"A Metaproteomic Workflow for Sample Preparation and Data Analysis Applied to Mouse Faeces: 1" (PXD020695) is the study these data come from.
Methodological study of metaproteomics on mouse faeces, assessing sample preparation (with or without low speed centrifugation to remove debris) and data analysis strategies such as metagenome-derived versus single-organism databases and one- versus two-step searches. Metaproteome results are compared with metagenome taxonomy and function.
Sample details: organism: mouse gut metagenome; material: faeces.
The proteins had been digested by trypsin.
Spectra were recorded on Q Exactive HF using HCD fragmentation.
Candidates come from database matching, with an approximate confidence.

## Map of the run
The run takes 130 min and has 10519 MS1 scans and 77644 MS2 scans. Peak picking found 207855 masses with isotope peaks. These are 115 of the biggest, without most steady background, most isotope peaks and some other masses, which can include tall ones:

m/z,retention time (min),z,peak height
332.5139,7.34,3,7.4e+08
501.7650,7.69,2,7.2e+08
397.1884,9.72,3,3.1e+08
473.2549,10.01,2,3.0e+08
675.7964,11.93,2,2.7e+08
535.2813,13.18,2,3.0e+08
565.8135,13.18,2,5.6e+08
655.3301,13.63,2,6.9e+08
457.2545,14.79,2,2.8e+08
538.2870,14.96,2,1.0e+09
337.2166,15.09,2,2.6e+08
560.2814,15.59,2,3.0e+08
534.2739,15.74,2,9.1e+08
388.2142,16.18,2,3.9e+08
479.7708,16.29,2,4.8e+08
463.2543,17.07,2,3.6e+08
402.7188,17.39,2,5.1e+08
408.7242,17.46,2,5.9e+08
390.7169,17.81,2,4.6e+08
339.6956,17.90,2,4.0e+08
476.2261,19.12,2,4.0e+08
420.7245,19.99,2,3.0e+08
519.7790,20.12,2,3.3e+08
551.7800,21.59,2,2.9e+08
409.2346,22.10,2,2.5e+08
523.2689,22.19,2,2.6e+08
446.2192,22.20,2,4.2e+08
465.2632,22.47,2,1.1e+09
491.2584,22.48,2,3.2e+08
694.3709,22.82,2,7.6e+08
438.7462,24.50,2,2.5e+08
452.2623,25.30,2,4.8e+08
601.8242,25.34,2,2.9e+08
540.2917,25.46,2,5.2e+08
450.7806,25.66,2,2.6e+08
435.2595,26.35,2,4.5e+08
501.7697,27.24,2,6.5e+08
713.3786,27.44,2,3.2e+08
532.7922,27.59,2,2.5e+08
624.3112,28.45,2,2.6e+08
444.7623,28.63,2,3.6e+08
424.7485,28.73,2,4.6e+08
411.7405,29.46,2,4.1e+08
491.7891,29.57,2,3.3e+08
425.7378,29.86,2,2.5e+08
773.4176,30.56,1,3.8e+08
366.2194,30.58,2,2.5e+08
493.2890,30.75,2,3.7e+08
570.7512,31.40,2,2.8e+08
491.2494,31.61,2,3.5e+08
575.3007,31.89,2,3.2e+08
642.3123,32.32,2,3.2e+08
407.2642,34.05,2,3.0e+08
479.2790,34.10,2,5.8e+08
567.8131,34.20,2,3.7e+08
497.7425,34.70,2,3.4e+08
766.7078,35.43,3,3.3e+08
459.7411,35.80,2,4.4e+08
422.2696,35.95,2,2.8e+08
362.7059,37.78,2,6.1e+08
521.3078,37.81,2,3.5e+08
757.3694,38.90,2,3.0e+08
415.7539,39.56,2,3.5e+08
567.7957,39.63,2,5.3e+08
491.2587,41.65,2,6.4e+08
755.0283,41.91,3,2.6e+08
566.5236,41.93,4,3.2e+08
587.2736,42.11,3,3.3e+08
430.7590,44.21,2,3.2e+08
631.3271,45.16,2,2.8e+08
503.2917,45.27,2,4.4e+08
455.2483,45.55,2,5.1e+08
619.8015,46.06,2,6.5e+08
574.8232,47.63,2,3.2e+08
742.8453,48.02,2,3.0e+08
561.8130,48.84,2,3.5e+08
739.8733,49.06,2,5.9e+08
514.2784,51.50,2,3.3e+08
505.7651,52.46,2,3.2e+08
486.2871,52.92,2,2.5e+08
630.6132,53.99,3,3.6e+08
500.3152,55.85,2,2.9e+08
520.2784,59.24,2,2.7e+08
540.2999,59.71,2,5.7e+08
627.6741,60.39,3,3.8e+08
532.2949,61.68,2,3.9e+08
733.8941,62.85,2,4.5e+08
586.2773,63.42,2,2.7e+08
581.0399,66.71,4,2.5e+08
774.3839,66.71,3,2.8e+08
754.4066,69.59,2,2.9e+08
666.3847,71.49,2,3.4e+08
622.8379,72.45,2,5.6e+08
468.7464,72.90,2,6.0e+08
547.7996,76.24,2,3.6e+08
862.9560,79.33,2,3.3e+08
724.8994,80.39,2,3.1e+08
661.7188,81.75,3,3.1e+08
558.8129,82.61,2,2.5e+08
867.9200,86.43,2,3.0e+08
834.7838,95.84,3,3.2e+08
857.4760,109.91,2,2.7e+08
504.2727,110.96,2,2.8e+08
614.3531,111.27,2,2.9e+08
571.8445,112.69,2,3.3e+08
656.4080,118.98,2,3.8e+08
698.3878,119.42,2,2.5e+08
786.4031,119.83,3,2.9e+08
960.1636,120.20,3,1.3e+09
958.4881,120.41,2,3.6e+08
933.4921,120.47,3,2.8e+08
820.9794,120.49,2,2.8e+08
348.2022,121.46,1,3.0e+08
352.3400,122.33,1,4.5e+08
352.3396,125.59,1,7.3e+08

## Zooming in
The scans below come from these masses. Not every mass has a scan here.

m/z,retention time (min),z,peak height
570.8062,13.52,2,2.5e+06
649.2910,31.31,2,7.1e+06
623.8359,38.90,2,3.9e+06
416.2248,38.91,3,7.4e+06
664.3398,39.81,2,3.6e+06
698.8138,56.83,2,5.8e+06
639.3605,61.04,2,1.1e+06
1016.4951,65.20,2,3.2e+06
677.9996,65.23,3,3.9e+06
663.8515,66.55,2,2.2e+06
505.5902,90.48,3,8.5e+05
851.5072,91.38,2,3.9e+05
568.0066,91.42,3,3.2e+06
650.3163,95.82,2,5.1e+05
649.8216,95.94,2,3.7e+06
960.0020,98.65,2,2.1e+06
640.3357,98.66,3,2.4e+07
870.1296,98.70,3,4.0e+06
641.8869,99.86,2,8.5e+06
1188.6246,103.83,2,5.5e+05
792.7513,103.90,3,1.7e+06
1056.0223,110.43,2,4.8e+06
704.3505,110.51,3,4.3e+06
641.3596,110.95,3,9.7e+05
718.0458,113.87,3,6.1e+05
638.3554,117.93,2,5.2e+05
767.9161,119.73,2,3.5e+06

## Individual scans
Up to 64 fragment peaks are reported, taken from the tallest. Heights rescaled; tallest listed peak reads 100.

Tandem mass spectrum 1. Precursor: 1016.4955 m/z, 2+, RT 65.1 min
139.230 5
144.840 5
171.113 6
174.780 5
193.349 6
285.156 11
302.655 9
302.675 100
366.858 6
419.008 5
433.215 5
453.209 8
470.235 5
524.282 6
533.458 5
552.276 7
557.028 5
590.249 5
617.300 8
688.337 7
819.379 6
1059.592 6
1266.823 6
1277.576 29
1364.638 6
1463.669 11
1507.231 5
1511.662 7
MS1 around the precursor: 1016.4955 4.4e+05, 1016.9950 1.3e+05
Peak labels:
617.300,y5
688.337,y6 +A
819.379,y7 +M
1277.576,y11
1463.669,y13 +SV
171.113,b2 +AV
285.156,b3 +N
470.235,b6 +AGG
453.209,b6-NH3
552.276,b7-NH3
Ranked matches:
* AVNAGGVSVSELEMAQNAER (high)

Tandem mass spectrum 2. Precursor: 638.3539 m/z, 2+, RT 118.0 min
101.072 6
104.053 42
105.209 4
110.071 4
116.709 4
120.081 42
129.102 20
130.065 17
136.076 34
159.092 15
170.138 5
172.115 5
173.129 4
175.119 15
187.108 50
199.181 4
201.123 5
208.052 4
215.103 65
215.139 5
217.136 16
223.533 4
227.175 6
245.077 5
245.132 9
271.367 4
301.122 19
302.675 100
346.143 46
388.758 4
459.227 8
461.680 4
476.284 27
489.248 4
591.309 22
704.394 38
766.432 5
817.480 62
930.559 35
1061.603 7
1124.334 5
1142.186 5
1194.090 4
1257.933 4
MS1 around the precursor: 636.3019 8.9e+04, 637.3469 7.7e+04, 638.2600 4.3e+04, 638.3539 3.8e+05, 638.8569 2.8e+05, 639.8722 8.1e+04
Peak labels:
175.119,y1 +R
476.284,y4 +SIT
591.309,y5 +D
704.394,y6 +L
817.480,y7 +L
930.559,y8 +I
1061.603,y9 +M
215.103,b2 +DV
346.143,b3 +M
459.227,b4 +I
187.108,a2
173.129,internal SI-CO
199.181,internal IL-CO
201.123,internal SI
215.139,internal IT
217.136,internal MI-CO
227.175,internal IL
245.132,internal MI
104.053,immonium M
Ranked matches:
* DVMILLDSITR (very high)

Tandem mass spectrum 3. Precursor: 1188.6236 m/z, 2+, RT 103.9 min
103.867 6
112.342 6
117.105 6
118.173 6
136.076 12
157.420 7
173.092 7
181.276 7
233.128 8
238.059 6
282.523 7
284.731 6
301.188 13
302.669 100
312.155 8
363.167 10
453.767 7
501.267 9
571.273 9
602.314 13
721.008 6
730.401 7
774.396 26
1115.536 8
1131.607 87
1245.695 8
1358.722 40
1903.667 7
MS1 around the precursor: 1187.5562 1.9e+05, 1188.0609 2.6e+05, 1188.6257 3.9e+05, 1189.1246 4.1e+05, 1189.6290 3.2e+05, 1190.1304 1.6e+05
Peak labels:
301.188,y3 +GPK
501.267,y5 +AE
602.314,y6 +T
774.396,y8 +TA
1131.607,y11 +PFI
1358.722,y13 +NL
312.155,b3-H2O
571.273,b6-H2O
1115.536,b11-NH3
173.092,internal AT
Ranked matches:
* ELSSATTTNINLPFITATAEGPK (high)

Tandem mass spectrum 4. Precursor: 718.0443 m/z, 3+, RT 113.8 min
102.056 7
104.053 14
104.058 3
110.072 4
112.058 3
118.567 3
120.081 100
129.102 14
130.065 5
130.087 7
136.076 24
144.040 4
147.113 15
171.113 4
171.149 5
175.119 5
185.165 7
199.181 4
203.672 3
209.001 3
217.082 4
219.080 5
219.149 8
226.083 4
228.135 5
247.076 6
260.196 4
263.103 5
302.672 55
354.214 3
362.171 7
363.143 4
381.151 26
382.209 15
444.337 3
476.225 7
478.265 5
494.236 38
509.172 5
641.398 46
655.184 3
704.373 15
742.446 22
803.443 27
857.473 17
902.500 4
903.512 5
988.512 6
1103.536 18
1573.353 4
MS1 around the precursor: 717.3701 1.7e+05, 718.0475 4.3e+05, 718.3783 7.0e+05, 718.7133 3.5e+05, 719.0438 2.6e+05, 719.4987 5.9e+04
Peak labels:
147.113,y1 +K
260.196,y2 +L
641.398,y6
742.446,y7 +T
857.473,y8 +D
988.512,y9 +M
1103.536,y10 +D
381.151,b3 +ENH
494.236,b4 +L
704.373,b6 +PI
803.443,b7 +V
129.102,y1-H2O
130.087,y1-NH3
226.083,b2-H2O
363.143,b3-H2O
476.225,b4-H2O
102.056,a1
217.082,internal DT
219.080,internal DM-CO
228.135,internal NL
247.076,internal DM
263.103,internal FD
362.171,internal VFD
382.209,internal PGNL
509.172,internal FDMD
104.053,immonium M
110.072,immonium H
120.081,immonium F
Ranked matches:
* ENHLPIVVFDMDTPGNLLK (very high)

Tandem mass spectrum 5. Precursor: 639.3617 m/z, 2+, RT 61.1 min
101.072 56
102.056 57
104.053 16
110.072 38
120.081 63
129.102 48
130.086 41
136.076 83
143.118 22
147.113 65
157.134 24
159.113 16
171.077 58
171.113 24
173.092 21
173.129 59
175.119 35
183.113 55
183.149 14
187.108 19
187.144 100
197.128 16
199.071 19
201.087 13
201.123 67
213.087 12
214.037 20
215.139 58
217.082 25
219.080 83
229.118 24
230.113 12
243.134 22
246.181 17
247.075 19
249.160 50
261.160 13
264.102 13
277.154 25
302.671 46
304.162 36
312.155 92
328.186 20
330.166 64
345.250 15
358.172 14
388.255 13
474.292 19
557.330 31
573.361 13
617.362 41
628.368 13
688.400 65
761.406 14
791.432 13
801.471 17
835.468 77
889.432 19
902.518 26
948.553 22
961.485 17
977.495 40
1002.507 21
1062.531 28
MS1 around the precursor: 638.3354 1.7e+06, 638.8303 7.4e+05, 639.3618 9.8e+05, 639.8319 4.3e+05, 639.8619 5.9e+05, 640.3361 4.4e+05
Peak labels:
147.113,y1 +K
388.255,y3 +QL
617.362,y5 +TQ
688.400,y6 +A
835.468,y7 +F
948.553,y8 +L
201.123,b2 +LS
330.166,b3 +E
129.102,y1-H2O
130.086,y1-NH3
183.113,b2-H2O
312.155,b3-H2O
173.129,a2
358.172,internal TQQ
101.072,immonium Q
102.056,immonium E
120.081,immonium F
Ranked matches:
* LSELFATQQLK (very high)

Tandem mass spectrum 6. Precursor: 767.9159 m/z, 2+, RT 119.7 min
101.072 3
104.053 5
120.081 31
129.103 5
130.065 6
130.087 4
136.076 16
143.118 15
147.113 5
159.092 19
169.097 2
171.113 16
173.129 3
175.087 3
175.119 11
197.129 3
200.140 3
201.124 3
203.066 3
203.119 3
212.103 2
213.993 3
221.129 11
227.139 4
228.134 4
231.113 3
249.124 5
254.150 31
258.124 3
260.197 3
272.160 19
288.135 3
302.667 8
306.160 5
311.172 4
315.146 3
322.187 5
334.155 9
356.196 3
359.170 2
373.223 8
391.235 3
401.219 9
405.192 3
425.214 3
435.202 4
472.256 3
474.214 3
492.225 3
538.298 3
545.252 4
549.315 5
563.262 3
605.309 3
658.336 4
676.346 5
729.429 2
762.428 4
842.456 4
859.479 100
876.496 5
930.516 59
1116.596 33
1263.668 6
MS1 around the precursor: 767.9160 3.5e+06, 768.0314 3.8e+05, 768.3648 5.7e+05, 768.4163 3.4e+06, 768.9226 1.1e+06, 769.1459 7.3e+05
Peak labels:
175.119,y1 +R
322.187,y2 +F
549.315,y4 +NI
762.428,y6 +NV
859.479,y7 +P
930.516,y8 +A
1116.596,y9 +W
1263.668,y10 +F
171.113,b2 +GL
272.160,b3 +T
605.309,b5 +FW
676.346,b6 +A
842.456,y7-NH3
254.150,b3-H2O
401.219,b4-H2O
658.336,b6-H2O
143.118,a2
169.097,internal AP
200.140,internal NI-CO
212.103,internal PN
221.129,internal TF-CO
228.134,internal NI
231.113,internal TF-H2O
249.124,internal TF
258.124,internal WA
306.160,internal FW-CO
311.172,internal PNV
334.155,internal FW
405.192,internal FWA
425.214,internal PNVN
435.202,internal TFW
538.298,internal PNVNI
120.081,immonium F
159.092,immonium W
Ranked matches:
* GLTFWAPNVNIFR (very high)

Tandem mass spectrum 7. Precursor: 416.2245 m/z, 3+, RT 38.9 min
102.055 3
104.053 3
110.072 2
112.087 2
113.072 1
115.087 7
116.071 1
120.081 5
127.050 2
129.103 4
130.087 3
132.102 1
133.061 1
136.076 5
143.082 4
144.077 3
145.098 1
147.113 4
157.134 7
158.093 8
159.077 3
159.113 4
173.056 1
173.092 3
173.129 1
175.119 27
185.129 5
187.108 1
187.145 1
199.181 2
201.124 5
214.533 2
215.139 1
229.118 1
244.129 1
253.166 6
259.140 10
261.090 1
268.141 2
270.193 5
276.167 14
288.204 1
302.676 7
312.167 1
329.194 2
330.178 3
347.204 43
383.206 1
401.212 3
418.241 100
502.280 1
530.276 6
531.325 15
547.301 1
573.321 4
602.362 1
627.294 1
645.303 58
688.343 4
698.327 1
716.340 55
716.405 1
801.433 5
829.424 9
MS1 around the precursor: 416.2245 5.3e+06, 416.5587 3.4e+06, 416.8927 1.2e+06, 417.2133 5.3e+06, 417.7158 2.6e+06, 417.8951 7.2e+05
Peak labels:
175.119,y1 +R
276.167,y2 +T
347.204,y3 +A
418.241,y4 +A
531.325,y5 +L
602.362,y6 +A
270.193,b2 +LR
530.276,b4 +ME
645.303,b5 +D
716.340,b6 +A
829.424,b7 +L
158.093,y1-NH3
259.140,y2-NH3
329.194,y3-H2O
330.178,y3-NH3
401.212,y4-NH3
253.166,b2-NH3
627.294,b5-H2O
698.327,b6-H2O
502.280,a4
688.343,a6
801.433,a7
115.087,internal AA-CO
143.082,internal AA
145.098,internal AT-CO
157.134,internal AL-CO
173.092,internal AT
185.129,internal AL
244.129,internal AAT
261.090,internal ME
102.055,immonium E
104.053,immonium M
112.087,immonium R-NH3
Ranked matches:
* LRMEDALAATR (very high)

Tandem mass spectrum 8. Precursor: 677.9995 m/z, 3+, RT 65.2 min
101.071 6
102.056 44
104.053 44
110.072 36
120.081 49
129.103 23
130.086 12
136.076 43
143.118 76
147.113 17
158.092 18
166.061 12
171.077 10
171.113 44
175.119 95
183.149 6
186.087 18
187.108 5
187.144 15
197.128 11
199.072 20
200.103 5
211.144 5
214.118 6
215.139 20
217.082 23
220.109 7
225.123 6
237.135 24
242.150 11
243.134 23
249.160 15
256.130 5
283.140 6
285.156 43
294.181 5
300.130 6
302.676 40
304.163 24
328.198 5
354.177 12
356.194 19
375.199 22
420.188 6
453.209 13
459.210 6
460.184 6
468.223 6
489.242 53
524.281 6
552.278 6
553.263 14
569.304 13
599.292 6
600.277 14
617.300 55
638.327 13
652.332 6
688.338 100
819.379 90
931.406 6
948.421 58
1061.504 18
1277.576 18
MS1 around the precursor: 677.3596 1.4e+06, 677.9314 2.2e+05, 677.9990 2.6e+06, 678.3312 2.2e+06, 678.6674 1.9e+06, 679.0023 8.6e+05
The same neutral mass as scan 1, in a different charge state and at about the same time. Recurring here: that scan's b2, b3, y5, y6, y7 and y11.
Peak labels:
175.119,y1 +R
304.163,y2 +E
375.199,y3 +A
489.242,y4 +N
617.300,y5 +Q
688.338,y6 +A
819.379,y7 +M
948.421,y8 +E
1061.504,y9 +L
1277.576,y11 +SE
171.113,b2 +AV
285.156,b3 +N
356.194,b4 +A
569.304,b7 +GGV
158.092,y1-NH3
599.292,y5-H2O
600.277,y5-NH3
453.209,b6-NH3
552.278,b7-NH3
638.327,b8-H2O
143.118,a2
328.198,a4
186.087,internal NA
187.108,internal VS
199.072,internal SE-H2O
200.103,internal AQ
214.118,internal VN
215.139,internal EL-CO
217.082,internal SE
225.123,internal EL-H2O
243.134,internal EL
300.130,internal NAGG
459.210,internal SELE
460.184,internal EMAQ
101.071,immonium Q
102.056,immonium E
104.053,immonium M
Ranked matches:
* AVNAGGVSVSELEMAQNAER (very high)

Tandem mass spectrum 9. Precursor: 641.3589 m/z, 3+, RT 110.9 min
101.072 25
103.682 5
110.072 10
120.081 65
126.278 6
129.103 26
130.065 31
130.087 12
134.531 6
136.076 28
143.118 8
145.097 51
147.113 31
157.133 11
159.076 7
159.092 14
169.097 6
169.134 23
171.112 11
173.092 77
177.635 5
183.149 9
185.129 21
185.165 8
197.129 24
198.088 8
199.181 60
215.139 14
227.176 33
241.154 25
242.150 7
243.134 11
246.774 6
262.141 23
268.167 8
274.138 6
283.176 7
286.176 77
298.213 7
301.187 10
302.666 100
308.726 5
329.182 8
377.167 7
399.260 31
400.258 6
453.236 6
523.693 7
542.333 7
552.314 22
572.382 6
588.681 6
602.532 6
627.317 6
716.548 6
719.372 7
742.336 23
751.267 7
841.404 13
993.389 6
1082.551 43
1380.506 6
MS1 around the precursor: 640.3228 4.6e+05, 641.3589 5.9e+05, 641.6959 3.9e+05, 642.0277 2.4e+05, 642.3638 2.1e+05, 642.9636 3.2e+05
Peak labels:
147.113,y1 +K
262.141,y2 +D
377.167,y3 +D
627.317,y5 +HI
742.336,y6 +D
841.404,y7 +V
1082.551,y10 +GAL
173.092,b2 +TA
286.176,b3 +I
399.260,b4 +I
129.103,y1-H2O
130.087,y1-NH3
268.167,b3-H2O
145.097,a2
242.150,internal LGA
298.213,internal AII
329.182,internal LGTG
110.072,immonium H
Ranked matches:
* TAIILGTGLGALVDHIDDK (very high)

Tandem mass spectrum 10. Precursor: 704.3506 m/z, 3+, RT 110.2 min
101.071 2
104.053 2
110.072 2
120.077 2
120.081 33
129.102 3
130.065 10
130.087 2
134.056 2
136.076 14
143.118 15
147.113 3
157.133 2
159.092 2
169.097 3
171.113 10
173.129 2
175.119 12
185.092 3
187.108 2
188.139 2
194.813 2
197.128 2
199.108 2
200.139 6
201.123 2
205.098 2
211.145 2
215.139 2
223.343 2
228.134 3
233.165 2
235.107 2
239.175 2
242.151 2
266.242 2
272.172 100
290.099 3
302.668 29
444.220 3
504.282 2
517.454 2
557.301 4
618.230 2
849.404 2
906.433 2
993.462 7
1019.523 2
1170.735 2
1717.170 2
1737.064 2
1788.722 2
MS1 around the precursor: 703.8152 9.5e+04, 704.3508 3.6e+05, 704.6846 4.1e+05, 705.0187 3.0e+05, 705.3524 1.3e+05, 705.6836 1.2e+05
Peak labels:
175.119,y1 +R
272.172,y2 +P
444.220,y4 +GD
557.301,y5 +L
906.433,y8 +SDF
993.462,y9 +S
171.113,b2 +GI
504.282,b5 +LGY
849.404,b8 +TDE
143.118,a2
169.097,internal VS-H2O
187.108,internal VS
290.099,internal SSD
120.081,immonium F
136.076,immonium Y
Ranked matches:
* GILGYTDEAVVSSDFLGDPR (very high)

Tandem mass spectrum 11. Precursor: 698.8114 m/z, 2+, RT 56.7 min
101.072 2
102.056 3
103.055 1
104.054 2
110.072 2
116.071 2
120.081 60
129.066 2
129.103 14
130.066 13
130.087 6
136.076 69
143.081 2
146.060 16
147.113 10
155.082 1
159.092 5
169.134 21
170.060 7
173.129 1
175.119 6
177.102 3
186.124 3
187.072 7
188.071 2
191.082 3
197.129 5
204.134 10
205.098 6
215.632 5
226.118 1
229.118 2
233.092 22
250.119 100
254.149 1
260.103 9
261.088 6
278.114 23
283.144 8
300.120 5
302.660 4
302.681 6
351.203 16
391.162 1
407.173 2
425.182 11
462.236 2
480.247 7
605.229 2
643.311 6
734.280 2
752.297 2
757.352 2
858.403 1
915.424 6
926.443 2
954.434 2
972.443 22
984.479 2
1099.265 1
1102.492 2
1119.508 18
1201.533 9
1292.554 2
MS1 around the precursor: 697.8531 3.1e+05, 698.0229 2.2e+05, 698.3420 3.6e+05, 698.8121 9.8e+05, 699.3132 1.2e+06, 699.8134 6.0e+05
Peak labels:
147.113,y1 +K
204.134,y2 +G
351.203,y3 +F
480.247,y4 +E
643.311,y5 +Y
757.352,y6 +N
858.403,y7 +T
915.424,y8 +G
972.443,y9 +G
1119.508,y10 +F
278.114,b2 +NY
425.182,b3 +F
129.103,y1-H2O
130.087,y1-NH3
186.124,y2-H2O
462.236,y4-H2O
954.434,y9-H2O
1102.492,y10-NH3
260.103,b2-H2O
261.088,b2-NH3
407.173,b3-H2O
250.119,a2
177.102,internal FG-CO
205.098,internal FG
102.056,immonium E
120.081,immonium F
136.076,immonium Y
Ranked matches:
* NYFGGTNYEFGK (very high)

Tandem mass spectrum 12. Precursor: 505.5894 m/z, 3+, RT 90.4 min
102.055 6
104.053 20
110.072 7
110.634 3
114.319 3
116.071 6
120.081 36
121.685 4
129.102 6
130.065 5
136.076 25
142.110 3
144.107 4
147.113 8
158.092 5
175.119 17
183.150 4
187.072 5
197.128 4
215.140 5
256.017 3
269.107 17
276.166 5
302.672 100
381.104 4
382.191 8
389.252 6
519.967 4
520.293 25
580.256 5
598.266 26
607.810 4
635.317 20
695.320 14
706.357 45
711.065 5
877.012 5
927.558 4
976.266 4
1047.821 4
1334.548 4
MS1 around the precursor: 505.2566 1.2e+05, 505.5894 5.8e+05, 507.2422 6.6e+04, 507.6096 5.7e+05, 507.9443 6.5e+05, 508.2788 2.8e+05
Peak labels:
175.119,y1 +R
276.166,y2 +T
389.252,y3 +L
520.293,y4 +M
635.317,y5 +D
706.357,y6 +A
269.107,b2 +MH
382.191,b3 +I
598.266,b5 +TD
695.320,b6 +P
158.092,y1-NH3
580.256,b5-H2O
187.072,internal AD
197.128,internal IT-H2O
215.140,internal IT
104.053,immonium M
110.072,immonium H
Ranked matches:
* MHITDPIADMLTR via the M+1 peak (very high)

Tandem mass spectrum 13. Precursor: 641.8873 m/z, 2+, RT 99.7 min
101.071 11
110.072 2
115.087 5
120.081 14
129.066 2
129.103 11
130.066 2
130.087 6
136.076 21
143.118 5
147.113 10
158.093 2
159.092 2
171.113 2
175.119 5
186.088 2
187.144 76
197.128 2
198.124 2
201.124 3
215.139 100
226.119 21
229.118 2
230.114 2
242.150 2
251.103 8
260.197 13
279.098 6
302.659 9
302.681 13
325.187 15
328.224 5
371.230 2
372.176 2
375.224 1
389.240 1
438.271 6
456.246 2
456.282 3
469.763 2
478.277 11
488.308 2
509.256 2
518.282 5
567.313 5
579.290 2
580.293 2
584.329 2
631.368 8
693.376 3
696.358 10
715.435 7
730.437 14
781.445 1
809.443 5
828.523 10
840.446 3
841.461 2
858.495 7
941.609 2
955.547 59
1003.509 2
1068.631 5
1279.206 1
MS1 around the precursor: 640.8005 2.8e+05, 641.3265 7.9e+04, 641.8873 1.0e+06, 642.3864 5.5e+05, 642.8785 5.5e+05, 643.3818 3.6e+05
Peak labels:
147.113,y1 +K
260.197,y2 +L
389.240,y3 +E
518.282,y4 +E
631.368,y5 +I
730.437,y6 +V
858.495,y7 +Q
955.547,y8 +P
478.277,y8^2
1068.631,y9 +I
215.139,b2 +TL
328.224,b3 +I
129.103,y1-H2O
130.087,y1-NH3
371.230,y3-H2O
841.461,y7-NH3
469.763,y8-NH3^2
197.128,b2-H2O
187.144,a2
198.124,internal PQ-CO
226.119,internal PQ
325.187,internal PQV
372.176,internal IEE
438.271,internal IPQV
567.313,internal PQVIE
696.358,internal PQVIEE
101.071,immonium Q
Ranked matches:
* TLIPQVIEELK (very high)

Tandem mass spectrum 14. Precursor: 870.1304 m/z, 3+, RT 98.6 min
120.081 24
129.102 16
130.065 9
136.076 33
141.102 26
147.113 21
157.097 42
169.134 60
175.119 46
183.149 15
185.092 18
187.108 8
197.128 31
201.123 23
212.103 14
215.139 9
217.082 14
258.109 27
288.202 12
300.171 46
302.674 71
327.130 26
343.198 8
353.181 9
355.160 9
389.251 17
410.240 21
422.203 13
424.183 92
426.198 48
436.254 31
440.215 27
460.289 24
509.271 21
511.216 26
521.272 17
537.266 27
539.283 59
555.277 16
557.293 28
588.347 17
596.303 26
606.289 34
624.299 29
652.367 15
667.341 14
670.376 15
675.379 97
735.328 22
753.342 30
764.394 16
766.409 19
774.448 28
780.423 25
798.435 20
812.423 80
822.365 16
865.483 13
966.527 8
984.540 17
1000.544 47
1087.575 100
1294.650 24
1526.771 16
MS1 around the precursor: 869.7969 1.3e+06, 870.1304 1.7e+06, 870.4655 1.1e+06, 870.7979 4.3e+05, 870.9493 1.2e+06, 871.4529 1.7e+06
Peak labels:
175.119,y1 +R
288.202,y2 +L
389.251,y3 +T
460.289,y4 +A
588.347,y5 +Q
675.379,y6 +S
774.448,y7 +V
436.254,y8^2 +P
1000.544,y9 +E
1087.575,y10 +S
1526.771,y15
812.423,y16^2 +P
258.109,b3 +EGA
557.293,b6 +LSV
670.376,b7 +I
798.435,b9 +GA
984.540,b11 +VS
353.181,b4-H2O
440.215,b5-H2O
539.283,b6-H2O
652.367,b7-H2O
780.423,b9-H2O
966.527,b11-H2O
157.097,internal SP-CO
169.134,internal PV-CO
185.092,internal SP
187.108,internal SV
197.128,internal PV
201.123,internal LS
212.103,internal PGG
215.139,internal TL
217.082,internal SE
327.130,internal PGGD
424.183,internal PPGGD
537.266,internal PPGGDI
Ranked matches:
* EGALSVIGAVSPPGGDISEPVSQATLR via the M+1 peak (very high)

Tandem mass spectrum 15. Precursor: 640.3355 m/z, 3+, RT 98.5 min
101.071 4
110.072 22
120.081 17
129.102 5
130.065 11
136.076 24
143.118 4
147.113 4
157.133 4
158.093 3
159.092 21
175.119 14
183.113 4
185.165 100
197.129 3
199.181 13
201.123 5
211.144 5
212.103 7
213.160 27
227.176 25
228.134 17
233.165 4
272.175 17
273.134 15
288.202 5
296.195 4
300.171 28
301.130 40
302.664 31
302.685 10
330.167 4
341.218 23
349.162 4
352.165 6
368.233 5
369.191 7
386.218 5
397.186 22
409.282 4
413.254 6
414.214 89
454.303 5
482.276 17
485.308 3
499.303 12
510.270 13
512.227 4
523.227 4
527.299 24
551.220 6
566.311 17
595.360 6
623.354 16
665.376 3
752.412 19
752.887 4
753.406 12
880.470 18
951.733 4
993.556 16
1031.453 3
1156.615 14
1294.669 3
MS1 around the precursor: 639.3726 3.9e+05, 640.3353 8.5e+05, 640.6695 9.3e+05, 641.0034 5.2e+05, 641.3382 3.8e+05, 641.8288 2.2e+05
Peak labels:
175.119,y1 +R
288.202,y2 +I
566.311,y4 +MF
665.376,y5 +V
752.412,y6 +S
880.470,y7 +Q
993.556,y8 +L
1156.615,y9 +Y
752.887,y12^2 +PNH
213.160,b2 +VL
158.093,y1-NH3
185.165,a2
349.162,internal PNH
414.214,internal HYL
512.227,internal PNHY
101.071,immonium Q
110.072,immonium H
120.081,immonium F
136.076,immonium Y
Ranked matches:
* VLSDPNHYLQSVMFIR (very high)

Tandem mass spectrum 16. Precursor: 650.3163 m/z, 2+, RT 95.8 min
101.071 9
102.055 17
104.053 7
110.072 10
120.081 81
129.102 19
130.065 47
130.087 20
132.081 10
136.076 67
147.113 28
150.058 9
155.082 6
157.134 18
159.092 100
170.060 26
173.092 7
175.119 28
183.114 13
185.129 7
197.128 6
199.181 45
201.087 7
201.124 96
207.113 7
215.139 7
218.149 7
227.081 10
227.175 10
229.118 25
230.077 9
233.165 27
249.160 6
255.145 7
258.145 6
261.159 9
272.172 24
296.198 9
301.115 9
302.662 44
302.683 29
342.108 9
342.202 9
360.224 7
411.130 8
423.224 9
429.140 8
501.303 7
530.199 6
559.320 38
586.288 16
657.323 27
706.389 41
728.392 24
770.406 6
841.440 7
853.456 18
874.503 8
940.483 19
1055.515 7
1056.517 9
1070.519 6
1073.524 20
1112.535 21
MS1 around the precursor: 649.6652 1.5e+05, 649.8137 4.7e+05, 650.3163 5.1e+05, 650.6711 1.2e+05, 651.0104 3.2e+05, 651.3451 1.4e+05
Peak labels:
147.113,y1 +K
423.224,y3 +FE
586.288,y4 +Y
657.323,y5 +A
770.406,y6 +I
841.440,y7 +A
1070.519,y9 +ND
229.118,b2 +DL
129.102,y1-H2O
130.087,y1-NH3
258.145,y2-H2O
201.124,a2
301.115,internal NDA
102.055,immonium E
120.081,immonium F
136.076,immonium Y
Ranked matches:
* DLNDAIAYFEK via the M+1 peak (high)
* DLN[Deamidated]DAIAYFEK (very low)
Either deamidation, or the instrument picked a heavier isotope.

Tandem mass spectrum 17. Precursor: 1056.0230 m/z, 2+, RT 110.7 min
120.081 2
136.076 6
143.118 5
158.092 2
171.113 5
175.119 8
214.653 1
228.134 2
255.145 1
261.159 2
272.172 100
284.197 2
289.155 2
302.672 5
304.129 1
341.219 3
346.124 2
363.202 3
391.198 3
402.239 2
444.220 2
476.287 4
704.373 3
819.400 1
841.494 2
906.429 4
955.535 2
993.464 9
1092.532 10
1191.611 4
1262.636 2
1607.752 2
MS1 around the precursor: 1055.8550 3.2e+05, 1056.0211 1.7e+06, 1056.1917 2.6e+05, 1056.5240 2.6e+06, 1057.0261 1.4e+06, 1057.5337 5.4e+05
Same neutral mass as scan 10, in a different charge state. Recurring here: scan 10's b2, y1, y2, y4, y8 and y9.
Peak labels:
175.119,y1 +R
272.172,y2 +P
444.220,y4 +GD
704.373,y6 +FL
819.400,y7 +D
906.429,y8 +S
993.464,y9 +S
1092.532,y10 +V
1191.611,y11 +V
1262.636,y12 +A
1607.752,y15 +TDE
171.113,b2 +GI
284.197,b3 +L
341.219,b4 +G
158.092,y1-NH3
255.145,y2-NH3
143.118,a2
261.159,internal FL
346.124,internal TDE
120.081,immonium F
136.076,immonium Y
Ranked matches:
* GILGYTDEAVVSSDFLGDPR (very high)

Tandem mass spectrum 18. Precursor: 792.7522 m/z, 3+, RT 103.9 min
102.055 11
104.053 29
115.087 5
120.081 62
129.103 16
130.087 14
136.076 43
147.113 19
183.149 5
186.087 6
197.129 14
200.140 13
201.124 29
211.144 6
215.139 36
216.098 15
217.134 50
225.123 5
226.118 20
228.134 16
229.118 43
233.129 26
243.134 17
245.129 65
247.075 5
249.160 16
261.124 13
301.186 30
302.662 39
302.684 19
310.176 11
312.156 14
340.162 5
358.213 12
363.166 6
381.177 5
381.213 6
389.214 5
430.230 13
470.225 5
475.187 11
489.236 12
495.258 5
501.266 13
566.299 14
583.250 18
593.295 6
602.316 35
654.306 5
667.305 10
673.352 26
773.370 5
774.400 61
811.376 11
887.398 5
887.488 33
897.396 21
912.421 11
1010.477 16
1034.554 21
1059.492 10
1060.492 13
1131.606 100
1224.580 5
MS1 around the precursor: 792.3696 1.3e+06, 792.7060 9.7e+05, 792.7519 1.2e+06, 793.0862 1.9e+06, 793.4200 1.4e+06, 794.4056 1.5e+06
The same neutral mass as scan 3, in a different charge state and at about the same time. The peaks in common include that scan's y3, y5, y6, y8 and y11.
Peak labels:
147.113,y1 +K
301.186,y3 +GP
430.230,y4 +E
501.266,y5 +A
602.316,y6 +T
673.352,y7 +A
774.400,y8 +T
887.488,y9 +I
1034.554,y10 +F
1131.606,y11 +P
243.134,b2 +EL
129.103,y1-H2O
130.087,y1-NH3
225.123,b2-H2O
312.156,b3-H2O
470.225,b5-H2O
773.370,b8-H2O
102.055,a1
215.139,a2
183.149,internal LP-CO
200.140,internal NI-CO
201.124,internal LS
211.144,internal LP
216.098,internal TN
217.134,internal PF-CO
228.134,internal NI
245.129,internal PF
358.213,internal LPF
120.081,immonium F
Ranked matches:
* ELSSATTTNINLPFITATAEGPK (very high)

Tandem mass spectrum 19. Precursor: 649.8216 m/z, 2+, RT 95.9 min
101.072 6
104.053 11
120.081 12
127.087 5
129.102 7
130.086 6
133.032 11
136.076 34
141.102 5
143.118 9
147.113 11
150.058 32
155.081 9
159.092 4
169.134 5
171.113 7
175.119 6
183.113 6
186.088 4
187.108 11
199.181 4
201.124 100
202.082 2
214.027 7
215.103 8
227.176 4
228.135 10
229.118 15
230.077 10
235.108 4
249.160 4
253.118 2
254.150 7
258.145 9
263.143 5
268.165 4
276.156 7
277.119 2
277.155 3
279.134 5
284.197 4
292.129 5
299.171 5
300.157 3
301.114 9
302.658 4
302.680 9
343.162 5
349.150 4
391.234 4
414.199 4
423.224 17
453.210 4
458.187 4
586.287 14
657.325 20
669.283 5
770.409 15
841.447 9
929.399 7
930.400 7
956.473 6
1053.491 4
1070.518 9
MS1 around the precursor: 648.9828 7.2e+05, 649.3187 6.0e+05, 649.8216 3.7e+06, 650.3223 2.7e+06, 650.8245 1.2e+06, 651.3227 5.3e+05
Peak labels:
147.113,y1 +K
276.156,y2 +E
423.224,y3 +F
586.287,y4 +Y
657.325,y5 +A
770.409,y6 +I
841.447,y7 +A
956.473,y8 +D
1070.518,y9 +N
229.118,b2 +DL
343.162,b3 +N
458.187,b4 +D
129.102,y1-H2O
130.086,y1-NH3
258.145,y2-H2O
1053.491,y9-NH3
201.124,a2
202.082,internal ND-CO
228.135,internal LN
230.077,internal ND
235.108,internal AY
277.119,internal FE
300.157,internal DAI
301.114,internal NDA
414.199,internal LNDA
120.081,immonium F
136.076,immonium Y
Ranked matches:
* DLNDAIAYFEK (very high)

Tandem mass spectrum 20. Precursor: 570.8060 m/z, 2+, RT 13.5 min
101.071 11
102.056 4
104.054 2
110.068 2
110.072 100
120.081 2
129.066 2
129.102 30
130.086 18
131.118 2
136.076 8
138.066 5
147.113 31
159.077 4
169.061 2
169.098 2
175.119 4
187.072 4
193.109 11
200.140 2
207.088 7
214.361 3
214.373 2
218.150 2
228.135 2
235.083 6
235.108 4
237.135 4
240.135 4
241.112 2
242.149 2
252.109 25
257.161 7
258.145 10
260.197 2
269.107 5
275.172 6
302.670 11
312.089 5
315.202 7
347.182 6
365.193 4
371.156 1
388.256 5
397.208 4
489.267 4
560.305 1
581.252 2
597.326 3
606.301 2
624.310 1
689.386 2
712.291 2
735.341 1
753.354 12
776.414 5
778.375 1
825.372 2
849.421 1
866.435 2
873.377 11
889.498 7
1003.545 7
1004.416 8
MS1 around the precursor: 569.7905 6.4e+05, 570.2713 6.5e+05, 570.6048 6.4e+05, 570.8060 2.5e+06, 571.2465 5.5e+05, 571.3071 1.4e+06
Peak labels:
147.113,y1 +K
275.172,y2 +Q
388.256,y3 +L
689.386,y6 +ATE
776.414,y7 +S
889.498,y8 +L
1003.545,y9 +N
252.109,b2 +HN
365.193,b3 +L
624.310,b6 +SAT
753.354,b7 +E
866.435,b8 +L
129.102,y1-H2O
130.086,y1-NH3
257.161,y2-H2O
258.145,y2-NH3
235.083,b2-NH3
347.182,b3-H2O
606.301,b6-H2O
735.341,b7-H2O
159.077,internal SA
200.140,internal NL-CO
228.135,internal NL
242.149,internal LQ
101.071,immonium Q
102.056,immonium E
110.072,immonium H
Ranked matches:
* HNLSATELQK (very high)

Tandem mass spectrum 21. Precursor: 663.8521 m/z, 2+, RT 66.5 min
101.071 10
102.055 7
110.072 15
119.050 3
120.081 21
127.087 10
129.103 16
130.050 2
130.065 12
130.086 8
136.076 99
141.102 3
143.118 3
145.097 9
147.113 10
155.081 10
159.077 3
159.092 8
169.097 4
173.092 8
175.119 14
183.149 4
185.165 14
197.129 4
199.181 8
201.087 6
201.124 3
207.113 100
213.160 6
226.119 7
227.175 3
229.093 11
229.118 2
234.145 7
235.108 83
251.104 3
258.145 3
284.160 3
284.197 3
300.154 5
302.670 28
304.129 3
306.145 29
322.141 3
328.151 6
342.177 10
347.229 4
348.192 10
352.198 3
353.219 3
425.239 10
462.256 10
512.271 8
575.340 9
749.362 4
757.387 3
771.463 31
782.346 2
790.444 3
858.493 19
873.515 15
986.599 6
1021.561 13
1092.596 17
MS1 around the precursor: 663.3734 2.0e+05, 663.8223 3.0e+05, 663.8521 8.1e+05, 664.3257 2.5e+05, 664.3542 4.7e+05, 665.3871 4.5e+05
Peak labels:
147.113,y1 +K
234.145,y2 +S
347.229,y3 +L
462.256,y4 +D
575.340,y5 +I
771.463,y7 +PV
858.493,y8 +S
1021.561,y9 +Y
1092.596,y10 +A
235.108,b2 +AY
306.145,b3 +A
129.103,y1-H2O
130.086,y1-NH3
207.113,a2
185.165,internal VI-CO
197.129,internal PV
201.124,internal LS
213.160,internal VI
229.118,internal ID
251.104,internal YS
284.160,internal SPV
304.129,internal AYS-H2O
322.141,internal AYS
425.239,internal PVID
136.076,immonium Y
Ranked matches:
* AYAYSPVIDLSK (very high)

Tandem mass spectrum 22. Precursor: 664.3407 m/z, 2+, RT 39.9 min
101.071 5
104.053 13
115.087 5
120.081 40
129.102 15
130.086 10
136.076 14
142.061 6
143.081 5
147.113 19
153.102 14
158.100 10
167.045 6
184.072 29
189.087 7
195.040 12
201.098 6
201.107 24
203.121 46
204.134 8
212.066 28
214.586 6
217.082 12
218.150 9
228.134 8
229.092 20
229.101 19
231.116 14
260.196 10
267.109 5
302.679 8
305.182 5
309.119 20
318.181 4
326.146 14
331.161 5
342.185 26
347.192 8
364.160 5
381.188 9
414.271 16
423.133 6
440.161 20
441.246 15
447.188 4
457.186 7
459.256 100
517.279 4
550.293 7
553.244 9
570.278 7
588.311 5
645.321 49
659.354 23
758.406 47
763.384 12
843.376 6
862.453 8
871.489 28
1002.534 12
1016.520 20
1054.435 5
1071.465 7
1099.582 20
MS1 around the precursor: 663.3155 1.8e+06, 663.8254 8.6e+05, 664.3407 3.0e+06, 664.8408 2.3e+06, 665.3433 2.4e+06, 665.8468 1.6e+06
Peak labels:
147.113,y1 +K
204.134,y2 +G
305.182,y3 +T
459.256,y5 +PG
645.321,y7 +GE
758.406,y8 +I
871.489,y9 +L
1002.534,y10 +M
1099.582,y11 +P
550.293,y11^2
229.092,b2 +NN
326.146,b3 +P
457.186,b4 +M
129.102,y1-H2O
130.086,y1-NH3
441.246,y5-H2O
212.066,b2-NH3
309.119,b3-NH3
440.161,b4-NH3
553.244,b5-NH3
201.098,a2
201.107,internal PM-CO
229.101,internal PM
342.185,internal PML
104.053,immonium M
Ranked matches:
* NNPMLIGEPGTGK (very high)

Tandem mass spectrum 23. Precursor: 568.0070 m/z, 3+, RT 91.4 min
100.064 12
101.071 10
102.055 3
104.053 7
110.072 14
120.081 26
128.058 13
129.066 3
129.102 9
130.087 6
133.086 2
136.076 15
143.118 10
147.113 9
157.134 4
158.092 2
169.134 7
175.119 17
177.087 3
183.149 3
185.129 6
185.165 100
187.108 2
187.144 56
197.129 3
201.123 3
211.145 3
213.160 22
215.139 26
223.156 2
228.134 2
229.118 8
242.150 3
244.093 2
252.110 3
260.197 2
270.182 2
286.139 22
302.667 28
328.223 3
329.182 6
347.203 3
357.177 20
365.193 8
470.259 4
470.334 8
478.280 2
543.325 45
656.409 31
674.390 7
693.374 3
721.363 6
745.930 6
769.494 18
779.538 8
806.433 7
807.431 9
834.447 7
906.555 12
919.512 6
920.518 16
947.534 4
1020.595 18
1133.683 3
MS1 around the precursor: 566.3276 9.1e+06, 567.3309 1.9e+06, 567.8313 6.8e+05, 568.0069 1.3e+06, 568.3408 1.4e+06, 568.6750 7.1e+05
Peak labels:
175.119,y1 +R
347.203,y3 +AT
543.325,y5 +PV
656.409,y6 +I
769.494,y7 +I
906.555,y8 +H
1020.595,y9 +N
1133.683,y10 +I
478.280,y13^3 +DLA
213.160,b2 +VL
270.182,b3 +G
158.092,y1-NH3
185.165,a2
286.139,internal LGD
357.177,internal GDLA
365.193,internal INH
110.072,immonium H
Ranked matches:
* VLGDLAINHIIPVATR (very high)

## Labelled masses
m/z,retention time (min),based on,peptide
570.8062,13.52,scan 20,HNLSATELQK
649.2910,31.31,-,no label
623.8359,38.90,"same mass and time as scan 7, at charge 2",LRMEDALAATR
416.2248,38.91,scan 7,LRMEDALAATR
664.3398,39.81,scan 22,NNPMLIGEPGTGK
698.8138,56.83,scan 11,NYFGGTNYEFGK
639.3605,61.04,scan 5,LSELFATQQLK
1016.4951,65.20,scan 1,AVNAGGVSVSELEMAQNAER
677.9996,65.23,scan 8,AVNAGGVSVSELEMAQNAER
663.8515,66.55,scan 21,AYAYSPVIDLSK
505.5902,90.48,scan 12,MHITDPIADMLTR via the M+1 peak
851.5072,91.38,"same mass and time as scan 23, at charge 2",VLGDLAINHIIPVATR
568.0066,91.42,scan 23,VLGDLAINHIIPVATR
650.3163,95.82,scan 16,DLNDAIAYFEK via the M+1 peak
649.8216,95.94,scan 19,DLNDAIAYFEK
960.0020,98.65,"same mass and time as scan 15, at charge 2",VLSDPNHYLQSVMFIR
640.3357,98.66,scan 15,VLSDPNHYLQSVMFIR
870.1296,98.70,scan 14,EGALSVIGAVSPPGGDISEPVSQATLR via the M+1 peak
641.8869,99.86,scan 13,TLIPQVIEELK
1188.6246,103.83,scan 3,ELSSATTTNINLPFITATAEGPK
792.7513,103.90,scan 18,ELSSATTTNINLPFITATAEGPK
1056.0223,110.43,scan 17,GILGYTDEAVVSSDFLGDPR
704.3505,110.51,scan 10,GILGYTDEAVVSSDFLGDPR
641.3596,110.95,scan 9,TAIILGTGLGALVDHIDDK
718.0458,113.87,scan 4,ENHLPIVVFDMDTPGNLLK
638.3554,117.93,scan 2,DVMILLDSITR
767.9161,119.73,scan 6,GLTFWAPNVNIFR